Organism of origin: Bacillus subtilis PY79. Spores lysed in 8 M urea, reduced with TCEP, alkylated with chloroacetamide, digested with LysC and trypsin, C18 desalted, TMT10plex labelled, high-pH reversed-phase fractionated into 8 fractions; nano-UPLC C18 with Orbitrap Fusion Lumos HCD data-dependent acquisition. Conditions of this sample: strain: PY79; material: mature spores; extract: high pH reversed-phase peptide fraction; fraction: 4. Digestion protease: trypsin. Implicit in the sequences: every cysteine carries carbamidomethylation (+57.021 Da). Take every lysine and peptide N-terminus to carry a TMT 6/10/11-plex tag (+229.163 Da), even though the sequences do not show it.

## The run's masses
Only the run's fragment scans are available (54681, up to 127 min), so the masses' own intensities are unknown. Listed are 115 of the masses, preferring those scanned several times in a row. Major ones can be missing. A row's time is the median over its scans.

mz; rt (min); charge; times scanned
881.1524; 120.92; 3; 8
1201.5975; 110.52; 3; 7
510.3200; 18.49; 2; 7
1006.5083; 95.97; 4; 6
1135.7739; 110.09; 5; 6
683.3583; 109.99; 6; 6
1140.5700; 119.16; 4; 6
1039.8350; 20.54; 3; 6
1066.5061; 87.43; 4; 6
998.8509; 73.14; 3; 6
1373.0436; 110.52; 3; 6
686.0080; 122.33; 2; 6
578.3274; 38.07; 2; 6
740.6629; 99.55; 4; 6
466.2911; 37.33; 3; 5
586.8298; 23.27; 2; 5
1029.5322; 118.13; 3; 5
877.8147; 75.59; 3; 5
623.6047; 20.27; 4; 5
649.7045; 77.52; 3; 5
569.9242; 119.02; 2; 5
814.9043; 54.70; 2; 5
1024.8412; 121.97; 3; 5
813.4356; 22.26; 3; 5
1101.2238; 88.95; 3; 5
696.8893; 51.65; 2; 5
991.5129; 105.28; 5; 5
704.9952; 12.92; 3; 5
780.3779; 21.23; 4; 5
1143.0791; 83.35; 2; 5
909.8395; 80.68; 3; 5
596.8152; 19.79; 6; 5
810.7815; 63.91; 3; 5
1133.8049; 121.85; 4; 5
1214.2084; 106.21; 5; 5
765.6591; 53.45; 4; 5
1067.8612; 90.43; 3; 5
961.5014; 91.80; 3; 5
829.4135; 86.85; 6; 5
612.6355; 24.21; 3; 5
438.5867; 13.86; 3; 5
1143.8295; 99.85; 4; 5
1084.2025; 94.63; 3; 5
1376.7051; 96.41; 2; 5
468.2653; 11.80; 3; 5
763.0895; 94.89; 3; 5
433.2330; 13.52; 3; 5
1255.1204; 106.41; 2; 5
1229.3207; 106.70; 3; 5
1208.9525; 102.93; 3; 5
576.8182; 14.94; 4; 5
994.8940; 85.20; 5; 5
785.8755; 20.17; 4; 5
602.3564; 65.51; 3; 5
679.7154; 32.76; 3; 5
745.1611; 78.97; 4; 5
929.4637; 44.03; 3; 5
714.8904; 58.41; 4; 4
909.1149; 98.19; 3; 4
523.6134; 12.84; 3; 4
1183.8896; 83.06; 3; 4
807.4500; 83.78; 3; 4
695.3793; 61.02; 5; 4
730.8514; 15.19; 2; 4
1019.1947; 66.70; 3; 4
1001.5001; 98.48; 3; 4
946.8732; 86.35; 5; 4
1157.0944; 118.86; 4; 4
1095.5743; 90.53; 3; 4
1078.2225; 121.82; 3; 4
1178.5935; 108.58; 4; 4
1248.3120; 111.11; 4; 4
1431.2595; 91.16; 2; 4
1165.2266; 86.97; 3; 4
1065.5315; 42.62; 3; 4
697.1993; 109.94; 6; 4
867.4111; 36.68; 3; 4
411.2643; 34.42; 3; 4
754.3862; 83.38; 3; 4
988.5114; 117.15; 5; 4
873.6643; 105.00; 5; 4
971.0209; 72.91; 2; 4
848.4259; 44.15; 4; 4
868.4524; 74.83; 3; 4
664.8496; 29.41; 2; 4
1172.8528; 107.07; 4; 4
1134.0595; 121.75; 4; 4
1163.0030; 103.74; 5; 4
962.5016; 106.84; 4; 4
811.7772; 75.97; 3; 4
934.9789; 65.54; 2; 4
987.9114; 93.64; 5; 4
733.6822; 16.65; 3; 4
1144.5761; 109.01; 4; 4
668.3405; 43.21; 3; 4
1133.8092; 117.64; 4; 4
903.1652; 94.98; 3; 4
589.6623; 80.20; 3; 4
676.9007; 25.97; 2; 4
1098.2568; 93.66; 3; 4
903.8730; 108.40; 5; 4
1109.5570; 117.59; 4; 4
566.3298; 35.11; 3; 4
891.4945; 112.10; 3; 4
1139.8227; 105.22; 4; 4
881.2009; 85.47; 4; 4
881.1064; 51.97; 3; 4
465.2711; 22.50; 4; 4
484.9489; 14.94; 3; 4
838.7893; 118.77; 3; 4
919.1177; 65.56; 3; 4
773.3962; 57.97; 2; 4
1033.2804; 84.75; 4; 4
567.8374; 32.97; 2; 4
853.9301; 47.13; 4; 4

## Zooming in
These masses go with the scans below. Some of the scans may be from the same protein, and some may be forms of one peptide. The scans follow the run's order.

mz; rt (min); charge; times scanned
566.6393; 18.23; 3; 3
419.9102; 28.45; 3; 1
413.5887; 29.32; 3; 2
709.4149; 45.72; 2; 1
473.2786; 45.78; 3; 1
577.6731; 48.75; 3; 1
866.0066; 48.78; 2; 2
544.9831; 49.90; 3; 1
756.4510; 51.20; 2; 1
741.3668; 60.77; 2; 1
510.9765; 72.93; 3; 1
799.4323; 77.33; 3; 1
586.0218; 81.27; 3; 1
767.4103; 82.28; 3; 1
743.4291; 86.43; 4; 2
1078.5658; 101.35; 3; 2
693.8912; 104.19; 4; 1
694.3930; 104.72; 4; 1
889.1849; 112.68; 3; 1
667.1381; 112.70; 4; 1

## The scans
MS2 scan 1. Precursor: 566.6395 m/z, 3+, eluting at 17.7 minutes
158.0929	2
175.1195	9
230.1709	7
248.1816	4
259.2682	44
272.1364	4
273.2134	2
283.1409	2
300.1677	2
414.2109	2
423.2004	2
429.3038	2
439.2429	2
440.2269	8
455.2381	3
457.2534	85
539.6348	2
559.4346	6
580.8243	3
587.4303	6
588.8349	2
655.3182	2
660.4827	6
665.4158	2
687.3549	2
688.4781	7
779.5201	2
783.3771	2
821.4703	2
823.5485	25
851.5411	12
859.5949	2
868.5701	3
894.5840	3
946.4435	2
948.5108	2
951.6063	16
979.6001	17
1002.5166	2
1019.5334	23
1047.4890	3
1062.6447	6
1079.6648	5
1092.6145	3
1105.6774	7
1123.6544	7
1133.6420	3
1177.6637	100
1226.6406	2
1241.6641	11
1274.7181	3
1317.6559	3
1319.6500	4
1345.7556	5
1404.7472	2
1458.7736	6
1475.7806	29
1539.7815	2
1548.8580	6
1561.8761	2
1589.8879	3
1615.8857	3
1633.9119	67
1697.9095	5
Match: KTYQM[Oxidation]DPANR
Reliability: 0.99
Interpreted peaks: 1177.6637 = b6-CH4SO | 457.2534 = y4 | 823.5485 = a3 | 979.6001 = b4 | 951.6063 = a4 | 851.5411 = b3 | 1241.6641 = b6 | 175.1195 = y1 | 440.2269 = y4-NH3 | 230.1709 = tag ion | 688.4781 = b2 | 559.4346 = a1 | 1062.6447 = b5-CH4SO | 587.4303 = b1 | 660.4827 = a2 | 1345.7556 = b8-CH4SO | 1697.9095 = precursor | 272.1364 = y2-NH3 | 1274.7181 = b7-CH4SO | 1047.4890 = y9-CH4SO | 783.3771 = y7-CH4SO | 283.1409 = PAN internal | 655.3182 = y6-CH4SO | 946.4435 = y8-CH4SO | 439.2429 = y4-H2O | 158.0929 = y1-NH3

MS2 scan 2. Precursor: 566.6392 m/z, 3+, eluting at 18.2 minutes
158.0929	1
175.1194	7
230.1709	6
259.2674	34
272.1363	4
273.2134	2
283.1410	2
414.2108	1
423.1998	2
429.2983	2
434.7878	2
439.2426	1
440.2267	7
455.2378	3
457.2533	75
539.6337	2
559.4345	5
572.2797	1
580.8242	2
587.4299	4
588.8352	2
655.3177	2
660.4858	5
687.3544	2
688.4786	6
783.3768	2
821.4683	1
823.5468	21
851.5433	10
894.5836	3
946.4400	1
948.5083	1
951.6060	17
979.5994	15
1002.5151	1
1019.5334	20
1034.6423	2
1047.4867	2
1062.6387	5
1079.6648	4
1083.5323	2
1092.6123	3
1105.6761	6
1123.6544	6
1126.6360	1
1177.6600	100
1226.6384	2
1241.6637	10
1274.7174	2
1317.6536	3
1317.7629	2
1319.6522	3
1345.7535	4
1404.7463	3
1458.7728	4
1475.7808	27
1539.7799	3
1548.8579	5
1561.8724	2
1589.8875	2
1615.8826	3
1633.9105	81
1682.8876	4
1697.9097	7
Same precursor as scan 1. The peaks in common include that scan's b1, b2, b3, b4, b6, y1 and y4.
Match: KTYQM[Oxidation]DPANR
Reliability: 0.99
Interpreted peaks: 1177.6600 = b6-CH4SO | 457.2533 = y4 | 823.5468 = a3 | 951.6060 = a4 | 979.5994 = b4 | 851.5433 = b3 | 1241.6637 = b6 | 175.1194 = y1 | 440.2267 = y4-NH3 | 1697.9097 = precursor | 230.1709 = tag ion | 688.4786 = b2 | 559.4345 = a1 | 1062.6387 = b5-CH4SO | 660.4858 = a2 | 1345.7535 = b8-CH4SO | 587.4299 = b1 | 272.1363 = y2-NH3 | 1047.4867 = y9-CH4SO | 283.1410 = PAN internal | 783.3768 = y7-CH4SO | 1274.7174 = b7-CH4SO | 655.3177 = y6-CH4SO | 572.2797 = y5 | 439.2426 = y4-H2O | 1126.6360 = b5 | 158.0929 = y1-NH3 | 946.4400 = y8-CH4SO

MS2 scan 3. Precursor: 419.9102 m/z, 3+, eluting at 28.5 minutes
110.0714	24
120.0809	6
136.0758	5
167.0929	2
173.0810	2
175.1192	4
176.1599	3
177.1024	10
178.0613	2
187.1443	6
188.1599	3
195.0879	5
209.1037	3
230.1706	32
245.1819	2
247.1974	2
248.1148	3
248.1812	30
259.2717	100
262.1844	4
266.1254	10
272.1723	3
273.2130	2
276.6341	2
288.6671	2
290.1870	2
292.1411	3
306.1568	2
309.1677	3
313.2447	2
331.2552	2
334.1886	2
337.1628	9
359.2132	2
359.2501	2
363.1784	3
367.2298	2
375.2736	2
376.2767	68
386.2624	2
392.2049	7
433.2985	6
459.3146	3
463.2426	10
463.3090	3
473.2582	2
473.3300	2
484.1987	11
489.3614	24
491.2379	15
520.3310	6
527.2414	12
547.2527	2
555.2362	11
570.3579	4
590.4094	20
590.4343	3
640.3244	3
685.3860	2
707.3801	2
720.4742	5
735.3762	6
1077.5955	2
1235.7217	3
Match: not identified

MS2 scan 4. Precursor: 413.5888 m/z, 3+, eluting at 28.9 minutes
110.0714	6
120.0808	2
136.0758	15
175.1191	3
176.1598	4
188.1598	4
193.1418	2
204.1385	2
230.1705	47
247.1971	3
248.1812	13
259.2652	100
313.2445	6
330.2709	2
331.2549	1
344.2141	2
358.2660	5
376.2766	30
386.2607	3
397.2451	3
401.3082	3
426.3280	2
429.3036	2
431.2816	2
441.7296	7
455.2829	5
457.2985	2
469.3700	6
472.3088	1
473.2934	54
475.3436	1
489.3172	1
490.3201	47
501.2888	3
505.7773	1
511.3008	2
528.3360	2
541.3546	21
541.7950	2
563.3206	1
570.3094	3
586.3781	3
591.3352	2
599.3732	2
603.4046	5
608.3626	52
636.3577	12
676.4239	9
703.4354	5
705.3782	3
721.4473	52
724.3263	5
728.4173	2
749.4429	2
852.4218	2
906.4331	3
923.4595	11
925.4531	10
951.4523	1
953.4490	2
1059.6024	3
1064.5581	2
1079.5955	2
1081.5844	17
Match: no reliable match

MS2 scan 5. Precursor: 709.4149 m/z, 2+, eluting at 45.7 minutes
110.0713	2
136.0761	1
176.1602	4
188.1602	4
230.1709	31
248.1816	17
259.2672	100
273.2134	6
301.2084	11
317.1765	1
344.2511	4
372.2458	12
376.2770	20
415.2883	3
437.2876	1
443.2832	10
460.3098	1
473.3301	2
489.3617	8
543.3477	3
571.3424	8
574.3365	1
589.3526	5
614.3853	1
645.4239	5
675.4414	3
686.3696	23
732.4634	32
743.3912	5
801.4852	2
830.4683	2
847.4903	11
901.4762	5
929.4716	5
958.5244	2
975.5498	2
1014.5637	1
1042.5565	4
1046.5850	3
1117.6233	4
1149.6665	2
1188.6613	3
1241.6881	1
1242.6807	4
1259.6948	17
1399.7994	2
Match: AAAQN[Deamidated]GWIK
Reliability: 0.99
Interpreted peaks: 732.4634 = y4 | 230.1709 = tag ion | 686.3696 = b5 | 376.2770 = y1 | 372.2458 = b2 | 301.2084 = b1 | 847.4903 = y5 | 443.2832 = b3 | 571.3424 = b4 | 489.3617 = y2 | 273.2134 = a1 | 929.4716 = b7 | 901.4762 = a7 | 743.3912 = b6 | 1042.5565 = b8 | 1117.6233 = y8 | 344.2511 = a2 | 675.4414 = y3 | 1046.5850 = y7 | 543.3477 = a4 | 415.2883 = a3 | 975.5498 = y6 | 830.4683 = y5-NH3 | 958.5244 = y6-NH3 | 1014.5637 = a8

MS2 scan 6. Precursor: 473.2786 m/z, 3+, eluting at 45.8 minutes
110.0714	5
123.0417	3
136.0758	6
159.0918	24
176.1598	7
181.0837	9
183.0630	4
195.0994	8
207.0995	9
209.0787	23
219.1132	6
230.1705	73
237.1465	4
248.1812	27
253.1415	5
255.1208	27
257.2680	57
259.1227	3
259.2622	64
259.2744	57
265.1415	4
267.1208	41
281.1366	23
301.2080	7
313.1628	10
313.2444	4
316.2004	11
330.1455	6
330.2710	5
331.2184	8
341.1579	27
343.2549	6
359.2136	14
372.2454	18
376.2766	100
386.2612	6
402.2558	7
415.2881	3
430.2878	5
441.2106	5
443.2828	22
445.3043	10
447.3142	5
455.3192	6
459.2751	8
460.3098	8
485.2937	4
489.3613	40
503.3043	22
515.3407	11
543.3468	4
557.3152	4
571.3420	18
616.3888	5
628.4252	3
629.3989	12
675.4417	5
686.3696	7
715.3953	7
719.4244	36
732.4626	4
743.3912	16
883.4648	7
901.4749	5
Same neutral mass as scan 5, at another charge and at about the same time. Shared peaks include that scan's b3, b4, b5, b6, y1, y2, y3 and y4.
Match: AAAQN[Deamidated]GWIK
Reliability: 0.99
Interpreted peaks: 376.2766 = y1 | 230.1705 = tag ion | 489.3613 = y2 | 159.0918 = immonium W | 443.2828 = b3 | 372.2454 = b2 | 571.3420 = b4 | 743.3912 = b6 | 301.2080 = b1 | 686.3696 = b5 | 715.3953 = a6 | 675.4417 = y3 | 543.3468 = a4 | 732.4626 = y4 | 415.2881 = a3

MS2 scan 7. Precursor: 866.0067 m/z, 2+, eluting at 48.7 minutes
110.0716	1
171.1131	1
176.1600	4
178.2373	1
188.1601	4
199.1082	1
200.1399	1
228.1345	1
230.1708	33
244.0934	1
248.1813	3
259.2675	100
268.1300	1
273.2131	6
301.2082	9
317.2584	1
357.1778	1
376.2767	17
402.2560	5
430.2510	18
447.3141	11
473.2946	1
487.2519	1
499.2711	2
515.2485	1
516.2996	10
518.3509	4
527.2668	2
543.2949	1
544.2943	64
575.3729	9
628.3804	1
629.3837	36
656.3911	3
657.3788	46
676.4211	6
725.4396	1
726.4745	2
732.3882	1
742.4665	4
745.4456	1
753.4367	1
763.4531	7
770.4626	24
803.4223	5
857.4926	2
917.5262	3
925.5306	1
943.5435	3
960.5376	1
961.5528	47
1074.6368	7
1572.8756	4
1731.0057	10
Match: AGADLIITYHAK
Reliability: 0.90
Interpreted peaks: 544.2943 = b4 | 657.3788 = b5 | 629.3837 = a5 | 230.1708 = tag ion | 770.4626 = b6 | 376.2767 = y1 | 447.3141 = y2 | 516.2996 = a4 | 301.2082 = b1 | 273.2131 = a1 | 742.4665 = a6 | 244.0934 = GAD internal | 357.1778 = GADL internal | 110.0716 = immonium H

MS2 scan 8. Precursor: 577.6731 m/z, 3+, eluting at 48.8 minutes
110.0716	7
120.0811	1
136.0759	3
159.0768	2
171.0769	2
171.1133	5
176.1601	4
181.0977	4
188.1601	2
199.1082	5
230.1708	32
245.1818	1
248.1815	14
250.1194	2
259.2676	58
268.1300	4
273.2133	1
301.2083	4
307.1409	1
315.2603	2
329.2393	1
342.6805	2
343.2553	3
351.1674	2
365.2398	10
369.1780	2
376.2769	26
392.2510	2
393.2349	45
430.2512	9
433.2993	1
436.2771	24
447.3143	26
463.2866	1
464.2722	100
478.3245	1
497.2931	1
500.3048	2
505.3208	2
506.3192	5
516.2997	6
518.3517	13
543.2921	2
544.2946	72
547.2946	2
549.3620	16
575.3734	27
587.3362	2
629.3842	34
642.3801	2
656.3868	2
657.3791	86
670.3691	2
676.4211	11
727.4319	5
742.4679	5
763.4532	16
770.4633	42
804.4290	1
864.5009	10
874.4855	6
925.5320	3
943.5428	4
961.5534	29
Same neutral mass as scan 7, in a different charge state and at about the same time. Recurring here: scan 7's b1, b4, b5, b6, y1 and y2.
Match: AGADLIITYHAK
Reliability: 0.90
Interpreted peaks: 657.3791 = b5 | 544.2946 = b4 | 770.4633 = b6 | 629.3842 = a5 | 230.1708 = tag ion | 376.2769 = y1 | 447.3143 = y2 | 110.0716 = immonium H | 516.2997 = a4 | 742.4679 = a6 | 301.2083 = b1 | 136.0759 = immonium Y | 273.2133 = a1

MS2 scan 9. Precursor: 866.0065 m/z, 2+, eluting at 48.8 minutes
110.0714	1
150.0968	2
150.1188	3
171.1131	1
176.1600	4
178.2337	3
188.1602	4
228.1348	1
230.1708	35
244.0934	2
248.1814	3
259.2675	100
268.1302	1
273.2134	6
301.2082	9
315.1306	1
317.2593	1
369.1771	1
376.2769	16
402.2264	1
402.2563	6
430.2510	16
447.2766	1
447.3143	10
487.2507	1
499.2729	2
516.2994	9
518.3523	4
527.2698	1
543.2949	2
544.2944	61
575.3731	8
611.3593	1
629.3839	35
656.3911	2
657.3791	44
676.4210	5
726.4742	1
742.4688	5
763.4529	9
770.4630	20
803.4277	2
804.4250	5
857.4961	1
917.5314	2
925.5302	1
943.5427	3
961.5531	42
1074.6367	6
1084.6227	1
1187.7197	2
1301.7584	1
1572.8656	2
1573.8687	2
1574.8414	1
Same precursor as scan 7 and at about the same time. Recurring here: that scan's b1, b4, b5, b6, y1 and y2.
Match: AGADLIITYHAK
Reliability: 0.90
Interpreted peaks: 544.2944 = b4 | 657.3791 = b5 | 629.3839 = a5 | 230.1708 = tag ion | 770.4630 = b6 | 376.2769 = y1 | 447.3143 = y2 | 516.2994 = a4 | 301.2082 = b1 | 273.2134 = a1 | 742.4688 = a6 | 244.0934 = GAD internal | 857.4961 = precursor-NH3^2 | 110.0714 = immonium H

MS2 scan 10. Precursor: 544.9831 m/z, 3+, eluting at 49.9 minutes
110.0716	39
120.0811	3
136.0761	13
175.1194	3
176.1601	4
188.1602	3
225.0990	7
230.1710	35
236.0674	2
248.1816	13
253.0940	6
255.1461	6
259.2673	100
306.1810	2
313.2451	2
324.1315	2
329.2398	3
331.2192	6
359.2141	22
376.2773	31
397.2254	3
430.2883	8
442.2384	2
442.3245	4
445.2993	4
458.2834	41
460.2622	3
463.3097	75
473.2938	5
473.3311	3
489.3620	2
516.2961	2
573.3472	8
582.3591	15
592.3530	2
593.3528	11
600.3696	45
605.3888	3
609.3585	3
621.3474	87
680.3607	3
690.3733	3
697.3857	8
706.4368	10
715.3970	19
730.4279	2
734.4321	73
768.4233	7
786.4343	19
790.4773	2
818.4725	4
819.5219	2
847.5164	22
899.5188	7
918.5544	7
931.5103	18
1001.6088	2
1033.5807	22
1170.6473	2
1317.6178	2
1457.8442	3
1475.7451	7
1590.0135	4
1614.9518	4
Match: EVYLLADHSK
Reliability: 0.99
Interpreted peaks: 621.3474 = b3 | 463.3097 = y2 | 734.4321 = b4 | 600.3696 = y3 | 458.2834 = b2 | 110.0716 = immonium H | 230.1710 = tag ion | 376.2773 = y1 | 359.2141 = b1 | 847.5164 = b5 | 1033.5807 = b7 | 715.3970 = y4 | 786.4343 = y5 | 582.3591 = y3-H2O | 136.0761 = immonium Y | 593.3528 = a3 | 706.4368 = a4 | 697.3857 = y4-H2O | 430.2883 = a2 | 768.4233 = y5-H2O | 899.5188 = y6 | 225.0990 = HS internal | 918.5544 = b6 | 253.0940 = DH internal | 331.2192 = a1 | 445.2993 = y2-H2O | 1170.6473 = b8 | 819.5219 = a5 | 324.1315 = ADH internal

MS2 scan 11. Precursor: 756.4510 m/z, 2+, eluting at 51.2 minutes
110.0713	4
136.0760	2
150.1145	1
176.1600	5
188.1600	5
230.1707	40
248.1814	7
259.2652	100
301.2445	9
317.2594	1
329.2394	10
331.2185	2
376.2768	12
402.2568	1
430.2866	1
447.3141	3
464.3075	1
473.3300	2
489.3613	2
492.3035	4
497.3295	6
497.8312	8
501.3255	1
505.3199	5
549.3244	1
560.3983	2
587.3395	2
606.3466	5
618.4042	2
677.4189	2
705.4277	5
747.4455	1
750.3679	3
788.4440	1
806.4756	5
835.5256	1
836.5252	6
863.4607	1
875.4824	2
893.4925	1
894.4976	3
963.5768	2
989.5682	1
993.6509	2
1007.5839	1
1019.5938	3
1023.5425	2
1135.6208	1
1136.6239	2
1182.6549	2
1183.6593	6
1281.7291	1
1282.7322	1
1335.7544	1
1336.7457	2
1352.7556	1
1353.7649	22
Match: VYGGVTSIEK with an M+1 precursor
Reliability: 0.99
Interpreted peaks: 230.1707 = tag ion | 376.2768 = y1 | 329.2394 = b1 | 301.2445 = a1 | 1183.6593 = y9+i | 606.3466 = b4 | 505.3199 = y2 | 492.3035 = b2 | 894.4976 = b7+i | 1019.5938 = y8 | 618.4042 = y3 | 136.0760 = immonium Y | 875.4824 = b7-H2O | 1136.6239 = b9+i | 1182.6549 = y9 | 549.3244 = b3 | 1135.6208 = b9 | 893.4925 = b7 | 464.3075 = a2

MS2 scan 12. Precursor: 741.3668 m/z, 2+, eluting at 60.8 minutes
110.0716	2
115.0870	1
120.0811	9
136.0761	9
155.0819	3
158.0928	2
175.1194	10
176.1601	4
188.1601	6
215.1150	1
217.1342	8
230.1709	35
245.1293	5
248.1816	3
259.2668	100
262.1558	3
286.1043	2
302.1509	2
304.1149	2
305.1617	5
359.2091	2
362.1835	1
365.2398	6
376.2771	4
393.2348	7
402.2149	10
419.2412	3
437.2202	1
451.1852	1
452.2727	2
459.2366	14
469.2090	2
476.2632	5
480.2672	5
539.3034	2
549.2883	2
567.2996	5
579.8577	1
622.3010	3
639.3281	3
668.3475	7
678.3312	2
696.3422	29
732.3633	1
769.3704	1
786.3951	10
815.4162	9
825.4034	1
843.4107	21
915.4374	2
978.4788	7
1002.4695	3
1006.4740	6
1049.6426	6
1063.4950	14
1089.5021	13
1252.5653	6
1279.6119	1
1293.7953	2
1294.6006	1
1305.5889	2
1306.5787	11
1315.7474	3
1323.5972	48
Match: YSSEFYGPFR
Reliability: 0.99
Interpreted peaks: 230.1709 = tag ion | 696.3422 = b4 | 843.4107 = b5 | 1063.4950 = b7 | 459.2366 = y4-NH3 | 1089.5021 = y9 | 786.3951 = y6 | 402.2149 = y3-NH3 | 175.1194 = y1 | 120.0811 = immonium F | 136.0761 = immonium Y | 815.4162 = a5 | 217.1342 = PF-CO internal | 668.3475 = a4 | 978.4788 = a6 | 393.2348 = b1 | 365.2398 = a1 | 1006.4740 = b6 | 476.2632 = y4 | 245.1293 = PF internal | 567.2996 = b3 | 480.2672 = b2 | 305.1617 = y2-NH3 | 639.3281 = y5 | 155.0819 = GP internal | 1002.4695 = y8 | 622.3010 = y5-NH3 | 419.2412 = y3 | 158.0928 = y1-NH3 | 678.3312 = b4-H2O | 549.2883 = b3-H2O | 452.2727 = a2 | 304.1149 = SSE internal | 302.1509 = GPF internal | 286.1043 = SSE-H2O internal | 915.4374 = y7 | 539.3034 = a3 | 451.1852 = SSEF internal | 825.4034 = b5-H2O | 769.3704 = y6-NH3 | 732.3633 = precursor-H2O^2

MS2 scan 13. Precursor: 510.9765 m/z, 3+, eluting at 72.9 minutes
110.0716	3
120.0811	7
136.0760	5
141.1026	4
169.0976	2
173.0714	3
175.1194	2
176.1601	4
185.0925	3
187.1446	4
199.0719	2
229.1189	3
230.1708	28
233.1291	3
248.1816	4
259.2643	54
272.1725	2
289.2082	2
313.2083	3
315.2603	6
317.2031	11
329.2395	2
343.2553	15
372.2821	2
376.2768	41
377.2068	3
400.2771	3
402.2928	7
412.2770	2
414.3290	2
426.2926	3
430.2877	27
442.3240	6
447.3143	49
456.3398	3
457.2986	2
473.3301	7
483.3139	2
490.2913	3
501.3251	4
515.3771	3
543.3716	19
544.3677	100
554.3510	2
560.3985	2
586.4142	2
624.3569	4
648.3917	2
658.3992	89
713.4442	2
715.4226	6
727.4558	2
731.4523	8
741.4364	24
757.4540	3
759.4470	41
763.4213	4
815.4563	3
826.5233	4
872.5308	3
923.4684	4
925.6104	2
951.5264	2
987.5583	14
Match: SILDTLDPAK
Reliability: 0.99
Interpreted peaks: 544.3677 = y3 | 658.3992 = b4 | 447.3143 = y2 | 759.4470 = b5 | 376.2768 = y1 | 230.1708 = tag ion | 430.2877 = b2 | 741.4364 = b5-H2O | 543.3716 = b3 | 987.5583 = b7 | 317.2031 = b1 | 731.4523 = a5 | 402.2928 = a2 | 141.1026 = PA-CO internal | 229.1189 = LD internal | 872.5308 = b6 | 515.3771 = a3 | 412.2770 = b2-H2O | 289.2082 = a1 | 169.0976 = PA internal

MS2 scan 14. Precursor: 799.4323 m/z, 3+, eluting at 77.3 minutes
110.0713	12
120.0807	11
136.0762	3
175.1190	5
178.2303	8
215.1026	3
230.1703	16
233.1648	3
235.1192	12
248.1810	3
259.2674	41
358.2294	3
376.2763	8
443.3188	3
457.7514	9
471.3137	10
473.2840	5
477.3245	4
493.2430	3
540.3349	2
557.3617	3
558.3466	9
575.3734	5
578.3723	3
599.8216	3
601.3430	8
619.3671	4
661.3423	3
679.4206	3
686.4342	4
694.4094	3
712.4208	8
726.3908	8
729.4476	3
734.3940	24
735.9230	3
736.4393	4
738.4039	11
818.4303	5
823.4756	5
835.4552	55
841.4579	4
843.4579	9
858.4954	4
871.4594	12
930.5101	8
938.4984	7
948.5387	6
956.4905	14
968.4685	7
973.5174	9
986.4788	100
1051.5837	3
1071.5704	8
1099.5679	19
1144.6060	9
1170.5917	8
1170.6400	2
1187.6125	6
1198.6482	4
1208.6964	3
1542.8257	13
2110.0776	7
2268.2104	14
Match: FIEDHDLVFIDSGTTTK
Reliability: 0.99
Interpreted peaks: 986.4788 = b6 | 734.3940 = b4 | 1099.5679 = b7 | 230.1703 = tag ion | 871.4594 = b5 | 110.0713 = immonium H | 120.0807 = immonium F | 843.4579 = a5 | 376.2763 = y1 | 1071.5704 = a7 | 938.4984 = y7 | 968.4685 = b6-H2O | 823.4756 = y6 | 736.4393 = y5 | 1198.6482 = precursor^2 | 619.3671 = b3 | 477.3245 = y2 | 599.8216 = b8^2 | 578.3723 = y3 | 1051.5837 = y8 | 679.4206 = y4

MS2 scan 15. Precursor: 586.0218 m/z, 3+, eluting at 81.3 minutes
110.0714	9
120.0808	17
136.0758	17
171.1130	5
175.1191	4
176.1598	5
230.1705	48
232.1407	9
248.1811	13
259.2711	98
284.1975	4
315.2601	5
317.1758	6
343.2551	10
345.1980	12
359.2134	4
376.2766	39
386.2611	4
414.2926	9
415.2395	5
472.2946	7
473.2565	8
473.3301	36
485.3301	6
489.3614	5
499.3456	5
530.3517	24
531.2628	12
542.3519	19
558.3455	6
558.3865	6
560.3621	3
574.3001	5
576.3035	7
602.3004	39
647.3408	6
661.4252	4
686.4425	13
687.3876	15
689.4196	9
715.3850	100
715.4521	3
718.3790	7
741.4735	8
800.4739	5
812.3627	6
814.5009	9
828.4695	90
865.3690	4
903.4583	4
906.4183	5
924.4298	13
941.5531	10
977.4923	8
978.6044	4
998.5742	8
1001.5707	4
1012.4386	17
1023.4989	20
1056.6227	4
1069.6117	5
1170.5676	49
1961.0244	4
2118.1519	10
Match: N[Deamidated]ADAILLGAVGGPK with an M+1 precursor
Reliability: 0.35
Interpreted peaks: 715.3850 = b5 | 828.4695 = b6 | 230.1705 = tag ion | 602.3004 = b4 | 376.2766 = y1 | 473.3301 = y2 | 530.3517 = y3 | 687.3876 = a5 | 686.4425 = y5 | 345.1980 = b1 | 531.2628 = b3 | 941.5531 = b7 | 814.5009 = y7 | 998.5742 = b8 | 800.4739 = a6 | 171.1130 = LG internal | 1069.6117 = b9 | 284.1975 = LLG internal

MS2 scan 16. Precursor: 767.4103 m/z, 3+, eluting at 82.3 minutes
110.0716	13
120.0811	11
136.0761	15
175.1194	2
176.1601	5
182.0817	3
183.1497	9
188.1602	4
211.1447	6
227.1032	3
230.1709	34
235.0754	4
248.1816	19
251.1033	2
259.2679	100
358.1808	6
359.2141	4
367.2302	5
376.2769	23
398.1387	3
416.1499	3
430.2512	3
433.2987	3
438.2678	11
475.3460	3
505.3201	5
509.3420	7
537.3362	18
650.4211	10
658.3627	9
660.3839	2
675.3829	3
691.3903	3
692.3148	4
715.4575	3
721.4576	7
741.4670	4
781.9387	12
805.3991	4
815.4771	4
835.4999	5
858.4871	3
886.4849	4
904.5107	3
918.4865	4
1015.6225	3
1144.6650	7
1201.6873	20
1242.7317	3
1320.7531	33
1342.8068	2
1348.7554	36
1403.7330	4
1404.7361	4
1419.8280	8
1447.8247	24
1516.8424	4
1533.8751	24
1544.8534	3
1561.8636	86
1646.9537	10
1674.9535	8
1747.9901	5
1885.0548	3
Match: EALDKEGFVNIPIM[Oxidation]SY
Reliability: 0.99
Interpreted peaks: 1561.8636 = b10 | 1348.7554 = b8 | 230.1709 = tag ion | 1320.7531 = a8 | 1447.8247 = b9 | 1533.8751 = a10 | 1201.6873 = b7 | 136.0761 = immonium Y | 120.0811 = immonium F | 1646.9537 = a11 | 658.3627 = b4 | 1419.8280 = a9 | 1674.9535 = b11 | 1144.6650 = b6 | 358.1808 = PIM[Oxidation] internal | 359.2141 = b1 | 1544.8534 = b10-NH3 | 182.0817 = y1 | 1015.6225 = b5 | 416.1499 = y3 | 398.1387 = y3-H2O | 430.2512 = b2 | 251.1033 = y2-H2O

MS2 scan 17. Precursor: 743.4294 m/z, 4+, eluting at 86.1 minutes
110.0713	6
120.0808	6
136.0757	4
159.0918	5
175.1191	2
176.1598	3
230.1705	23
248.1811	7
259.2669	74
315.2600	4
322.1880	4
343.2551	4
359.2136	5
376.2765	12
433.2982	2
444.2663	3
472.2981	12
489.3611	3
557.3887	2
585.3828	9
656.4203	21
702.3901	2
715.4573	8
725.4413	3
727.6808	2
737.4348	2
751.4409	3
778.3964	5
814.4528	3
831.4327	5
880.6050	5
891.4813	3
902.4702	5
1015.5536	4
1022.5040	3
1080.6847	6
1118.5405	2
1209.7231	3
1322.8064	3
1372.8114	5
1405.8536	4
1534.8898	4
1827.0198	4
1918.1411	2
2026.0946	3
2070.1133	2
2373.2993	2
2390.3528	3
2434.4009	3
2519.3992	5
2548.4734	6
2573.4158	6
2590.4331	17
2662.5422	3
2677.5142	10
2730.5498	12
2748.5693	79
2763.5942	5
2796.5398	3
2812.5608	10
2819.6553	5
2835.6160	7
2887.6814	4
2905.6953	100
Match: ELTEEALKEM[Oxidation]LEAEFKK
Reliability: 0.90
Interpreted peaks: 230.1705 = tag ion | 472.2981 = b2 | 376.2765 = y1 | 120.0808 = immonium F | 1080.6847 = y5 | 1372.8114 = b8 | 831.4327 = b5 | 902.4702 = b6 | 880.6050 = y3 | 359.2136 = b1 | 1827.0198 = b12-CH4SO | 1405.8536 = y8-CH4SO | 1534.8898 = y9-CH4SO | 1015.5536 = b7 | 1209.7231 = y6 | 1322.8064 = y7 | 702.3901 = b4

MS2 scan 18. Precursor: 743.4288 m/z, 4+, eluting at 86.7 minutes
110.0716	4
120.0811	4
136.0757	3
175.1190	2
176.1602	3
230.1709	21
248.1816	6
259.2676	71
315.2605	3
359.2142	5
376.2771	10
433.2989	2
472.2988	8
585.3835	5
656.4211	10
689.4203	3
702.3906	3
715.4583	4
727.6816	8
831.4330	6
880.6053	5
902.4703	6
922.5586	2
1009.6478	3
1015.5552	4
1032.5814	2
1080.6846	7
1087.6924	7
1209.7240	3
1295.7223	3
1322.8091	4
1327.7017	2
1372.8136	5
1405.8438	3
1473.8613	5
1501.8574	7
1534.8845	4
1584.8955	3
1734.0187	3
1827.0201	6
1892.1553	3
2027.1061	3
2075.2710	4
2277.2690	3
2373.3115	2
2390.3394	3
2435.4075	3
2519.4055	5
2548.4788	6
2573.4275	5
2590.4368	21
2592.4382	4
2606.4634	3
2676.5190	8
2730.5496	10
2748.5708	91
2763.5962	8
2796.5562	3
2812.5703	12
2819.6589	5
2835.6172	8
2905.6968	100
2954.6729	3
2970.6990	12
The same precursor as scan 17. Recurring here: scan 17's b6, b7, b8, y1, y3, y5, y6 and y7.
Match: ELTEEALKEM[Oxidation]LEAEFKK
Reliability: 0.90
Interpreted peaks: 230.1709 = tag ion | 2970.6990 = precursor | 376.2771 = y1 | 472.2988 = b2 | 1501.8574 = b9 | 1080.6846 = y5 | 831.4330 = b5 | 902.4703 = b6 | 1827.0201 = b12-CH4SO | 2548.4788 = y16-CH4SO | 1372.8136 = b8 | 359.2142 = b1 | 1473.8613 = a9 | 880.6053 = y3 | 1015.5552 = b7 | 120.0811 = immonium F | 1322.8091 = y7 | 1534.8845 = y9-CH4SO | 1405.8438 = y8-CH4SO | 1892.1553 = y10-CH4SO | 1209.7240 = y6 | 2027.1061 = b14-CH4SO | 1009.6478 = y4 | 702.3906 = b4 | 2435.4075 = y15-CH4SO | 1584.8955 = b10-CH4SO

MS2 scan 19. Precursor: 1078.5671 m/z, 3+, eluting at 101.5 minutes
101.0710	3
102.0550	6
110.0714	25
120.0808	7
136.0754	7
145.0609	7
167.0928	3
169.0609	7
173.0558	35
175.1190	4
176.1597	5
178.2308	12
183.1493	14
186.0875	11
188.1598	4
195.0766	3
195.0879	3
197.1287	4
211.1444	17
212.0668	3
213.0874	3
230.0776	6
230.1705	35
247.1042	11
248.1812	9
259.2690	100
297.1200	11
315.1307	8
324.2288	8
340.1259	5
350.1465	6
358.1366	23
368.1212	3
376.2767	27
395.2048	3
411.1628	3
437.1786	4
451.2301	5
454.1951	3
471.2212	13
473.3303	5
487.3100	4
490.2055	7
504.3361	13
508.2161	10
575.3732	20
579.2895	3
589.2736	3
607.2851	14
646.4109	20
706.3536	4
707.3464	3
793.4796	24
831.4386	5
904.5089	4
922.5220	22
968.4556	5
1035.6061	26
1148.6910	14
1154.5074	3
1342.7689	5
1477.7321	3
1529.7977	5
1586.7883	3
Match: unassigned

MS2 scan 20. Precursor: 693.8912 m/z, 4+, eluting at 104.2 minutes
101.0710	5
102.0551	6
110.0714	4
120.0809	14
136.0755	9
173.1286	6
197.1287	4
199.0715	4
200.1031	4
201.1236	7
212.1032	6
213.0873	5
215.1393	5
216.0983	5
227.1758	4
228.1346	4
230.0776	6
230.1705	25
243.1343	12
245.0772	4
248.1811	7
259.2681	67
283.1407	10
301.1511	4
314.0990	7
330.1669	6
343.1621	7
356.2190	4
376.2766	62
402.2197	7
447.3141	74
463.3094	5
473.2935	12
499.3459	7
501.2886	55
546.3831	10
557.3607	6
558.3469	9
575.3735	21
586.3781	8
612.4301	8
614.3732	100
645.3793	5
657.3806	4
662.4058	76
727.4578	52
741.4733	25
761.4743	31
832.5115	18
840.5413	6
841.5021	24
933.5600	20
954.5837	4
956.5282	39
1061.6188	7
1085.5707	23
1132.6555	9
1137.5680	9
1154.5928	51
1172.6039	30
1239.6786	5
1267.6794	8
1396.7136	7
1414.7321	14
Match: DGVILNDESLELLAQTAVSQAK
Reliability: 0.99
Interpreted peaks: 614.3732 = b4 | 662.4058 = y4 | 447.3141 = y2 | 376.2766 = y1 | 501.2886 = b3 | 727.4578 = b5 | 1154.5928 = b9-H2O | 956.5282 = b7 | 761.4743 = y5 | 1172.6039 = b9 | 230.1705 = tag ion | 841.5021 = b6 | 1085.5707 = b8 | 575.3735 = y3 | 933.5600 = y7 | 832.5115 = y6 | 1414.7321 = b11 | 473.2935 = a3 | 243.1343 = LE internal | 283.1407 = AQT-H2O internal | 558.3469 = y3-NH3 | 1132.6555 = y9 | 586.3781 = a4 | 1267.6794 = b10-H2O | 343.1621 = LND internal | 1061.6188 = y8 | 201.1236 = SL internal | 402.2197 = b2 | 1396.7136 = b11-H2O | 173.1286 = SL-CO internal | 230.0776 = ND internal | 102.0551 = immonium E | 557.3607 = y3-H2O | 330.1669 = ESL internal | 216.0983 = SQ internal | 645.3793 = y4-NH3 | 215.1393 = LE-CO internal | 101.0710 = immonium Q | 245.0772 = DE internal | 301.1511 = AQT internal | 228.1346 = LN internal | 200.1031 = AQ internal | 356.2190 = LEL internal | 227.1758 = IL internal

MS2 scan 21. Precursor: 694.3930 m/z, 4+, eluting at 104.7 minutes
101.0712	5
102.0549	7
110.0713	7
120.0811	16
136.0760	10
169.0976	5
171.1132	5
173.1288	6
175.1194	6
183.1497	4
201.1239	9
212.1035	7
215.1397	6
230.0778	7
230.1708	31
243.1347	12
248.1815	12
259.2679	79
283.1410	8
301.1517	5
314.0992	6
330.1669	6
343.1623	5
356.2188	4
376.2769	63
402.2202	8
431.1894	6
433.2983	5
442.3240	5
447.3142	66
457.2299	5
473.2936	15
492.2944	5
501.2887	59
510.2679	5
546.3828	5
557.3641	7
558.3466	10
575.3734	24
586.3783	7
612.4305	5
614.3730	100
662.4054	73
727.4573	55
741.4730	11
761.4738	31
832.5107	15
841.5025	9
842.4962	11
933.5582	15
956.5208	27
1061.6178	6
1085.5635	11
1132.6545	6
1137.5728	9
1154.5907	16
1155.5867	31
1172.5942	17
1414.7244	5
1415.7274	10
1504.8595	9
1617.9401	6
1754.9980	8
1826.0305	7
Match: DGVILNDESLELLAQTAVSQAK with an M+2 precursor
Reliability: 0.99
Interpreted peaks: 614.3730 = b4 | 662.4054 = y4 | 447.3142 = y2 | 376.2769 = y1 | 501.2887 = b3 | 727.4573 = b5 | 230.1708 = tag ion | 761.4738 = y5 | 1155.5867 = b9-NH3 | 956.5208 = b7 | 575.3734 = y3 | 1172.5942 = b9 | 1154.5907 = b9-H2O | 832.5107 = y6 | 933.5582 = y7 | 473.2936 = a3 | 243.1347 = LE internal | 1085.5635 = b8 | 558.3466 = y3-NH3 | 1415.7274 = b11+i | 201.1239 = SL internal | 841.5025 = b6 | 283.1410 = AQT-H2O internal | 402.2202 = b2 | 230.0778 = ND internal | 557.3641 = y3-H2O | 586.3783 = a4 | 102.0549 = immonium E | 1132.6545 = y9 | 173.1288 = SL-CO internal | 1061.6178 = y8 | 330.1669 = ESL internal | 215.1397 = LE-CO internal | 343.1623 = LND internal | 101.0712 = immonium Q | 171.1132 = AV internal | 301.1517 = AQT internal | 1414.7244 = b11 | 356.2188 = LEL internal

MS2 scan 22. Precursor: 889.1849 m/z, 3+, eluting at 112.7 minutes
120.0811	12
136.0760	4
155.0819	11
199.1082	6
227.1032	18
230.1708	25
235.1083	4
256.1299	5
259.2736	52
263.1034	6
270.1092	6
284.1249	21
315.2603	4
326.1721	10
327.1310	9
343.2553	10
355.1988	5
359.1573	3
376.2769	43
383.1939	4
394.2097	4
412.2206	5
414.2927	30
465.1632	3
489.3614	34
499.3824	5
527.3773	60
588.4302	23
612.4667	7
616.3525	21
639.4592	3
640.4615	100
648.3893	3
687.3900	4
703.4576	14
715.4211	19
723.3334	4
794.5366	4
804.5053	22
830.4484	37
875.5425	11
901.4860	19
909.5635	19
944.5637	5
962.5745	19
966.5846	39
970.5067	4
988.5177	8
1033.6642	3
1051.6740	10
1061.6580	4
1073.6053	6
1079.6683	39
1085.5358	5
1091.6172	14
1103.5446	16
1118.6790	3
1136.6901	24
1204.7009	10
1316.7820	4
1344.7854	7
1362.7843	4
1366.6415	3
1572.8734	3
Match: IALLPGDGIGPEVLESATDVLK
Reliability: 0.99
Interpreted peaks: 640.4615 = b4 | 527.3773 = b3 | 376.2769 = y1 | 966.5846 = b8 | 1079.6683 = b9 | 489.3614 = y2 | 414.2927 = b2 | 230.1708 = tag ion | 1136.6901 = b10 | 588.4302 = y3 | 804.5053 = y5 | 284.1249 = GPE internal | 909.5635 = b7 | 962.5745 = y7 | 227.1032 = PE internal | 703.4576 = y4 | 1091.6172 = y8 | 875.5425 = y6 | 155.0819 = PG internal | 326.1721 = PEV internal | 343.2553 = b1 | 1204.7009 = y9 | 1051.6740 = a9 | 327.1310 = PGDG internal | 1344.7854 = b12-H2O | 612.4667 = a4 | 1073.6053 = y8-H2O | 270.1092 = PGD internal | 199.1082 = PE-CO internal | 499.3824 = a3 | 944.5637 = y7-H2O | 383.1939 = LPGD internal | 315.2603 = a1 | 1061.6580 = b9-H2O | 1362.7843 = b12 | 794.5366 = b6 | 1118.6790 = b10-H2O

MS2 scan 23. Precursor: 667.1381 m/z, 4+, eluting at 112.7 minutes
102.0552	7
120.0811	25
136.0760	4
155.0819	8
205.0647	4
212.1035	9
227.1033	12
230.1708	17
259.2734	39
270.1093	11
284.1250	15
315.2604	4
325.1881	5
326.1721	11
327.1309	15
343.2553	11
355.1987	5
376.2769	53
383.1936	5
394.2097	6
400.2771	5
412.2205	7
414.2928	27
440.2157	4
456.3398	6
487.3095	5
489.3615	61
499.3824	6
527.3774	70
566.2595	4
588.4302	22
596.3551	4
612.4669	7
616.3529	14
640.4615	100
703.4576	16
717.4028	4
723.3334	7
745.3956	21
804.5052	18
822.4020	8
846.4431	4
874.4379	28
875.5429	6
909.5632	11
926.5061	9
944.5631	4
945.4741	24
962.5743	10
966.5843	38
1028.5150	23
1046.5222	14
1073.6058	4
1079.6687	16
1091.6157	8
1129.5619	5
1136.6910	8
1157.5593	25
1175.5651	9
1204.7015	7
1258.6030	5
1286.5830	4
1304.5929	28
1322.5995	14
Same neutral mass as scan 22, at another charge and at about the same time. The peaks in common include that scan's y2, y3, y4, y5, y6, y7, y8 and y9.
Match: IALLPGDGIGPEVLESATDVLK
Reliability: 0.99
Interpreted peaks: 640.4615 = b4 | 527.3774 = b3 | 489.3615 = y2 | 376.2769 = y1 | 966.5843 = b8 | 414.2928 = b2 | 588.4302 = y3 | 804.5052 = y5 | 230.1708 = tag ion | 703.4576 = y4 | 1079.6687 = b9 | 327.1309 = PGDG internal | 284.1250 = GPE internal | 227.1033 = PE internal | 343.2553 = b1 | 270.1093 = PGD internal | 909.5632 = b7 | 326.1721 = PEV internal | 962.5743 = y7 | 1091.6157 = y8 | 155.0819 = PG internal | 1136.6910 = b10 | 1204.7015 = y9 | 102.0552 = immonium E | 612.4669 = a4 | 875.5429 = y6 | 499.3824 = a3 | 383.1936 = LPGD internal | 325.1881 = GIGP internal | 440.2157 = PGDGI internal | 315.2604 = a1 | 1073.6058 = y8-H2O | 944.5631 = y7-H2O

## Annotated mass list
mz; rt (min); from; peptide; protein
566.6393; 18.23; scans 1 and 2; KTYQM[Oxidation]DPANR; hemB
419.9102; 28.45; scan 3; unknown; -
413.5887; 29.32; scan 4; unknown; -
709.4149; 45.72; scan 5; AAAQN[Deamidated]GWIK; hemB
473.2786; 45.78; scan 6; AAAQN[Deamidated]GWIK; hemB
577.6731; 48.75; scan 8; AGADLIITYHAK; hemB
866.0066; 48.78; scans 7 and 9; AGADLIITYHAK; hemB
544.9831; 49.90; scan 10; EVYLLADHSK; iolR
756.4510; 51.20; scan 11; VYGGVTSIEK with an M+1 precursor; iolR
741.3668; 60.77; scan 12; YSSEFYGPFR; hemB
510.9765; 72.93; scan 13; SILDTLDPAK; iolR
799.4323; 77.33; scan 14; FIEDHDLVFIDSGTTTK; iolR
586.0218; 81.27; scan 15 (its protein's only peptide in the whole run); N[Deamidated]ADAILLGAVGGPK with an M+1 precursor (only a guess); leuB, if the peptide is right (rests on one peptide)
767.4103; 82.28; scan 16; EALDKEGFVNIPIM[Oxidation]SY; hemB
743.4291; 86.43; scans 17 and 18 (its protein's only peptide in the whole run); ELTEEALKEM[Oxidation]LEAEFKK; cdaA (rests on one peptide)
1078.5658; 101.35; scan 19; unknown; -
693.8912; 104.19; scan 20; DGVILNDESLELLAQTAVSQAK; hemB
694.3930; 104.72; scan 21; DGVILNDESLELLAQTAVSQAK with an M+2 precursor; hemB
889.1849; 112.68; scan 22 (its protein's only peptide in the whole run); IALLPGDGIGPEVLESATDVLK; leuB (rests on one peptide)
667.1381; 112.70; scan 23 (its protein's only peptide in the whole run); IALLPGDGIGPEVLESATDVLK; leuB (rests on one peptide)

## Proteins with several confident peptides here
- Scans 1, 2, 5, 6, 7, 8, 9, 12, 16, 20 and 21: 6 peptides of Delta-aminolevulinic acid dehydratase (hemB, P30950). These scans cover residues 135-156, 177-192, 196-205, 218-227, 282-290 and 305-316 of its 324 residues.
- Scans 10, 11, 13 and 14: 4 peptides of HTH-type transcriptional regulator IolR (iolR, P46337). These scans cover residues 51-60, 87-113 and 200-209 of its 251 residues.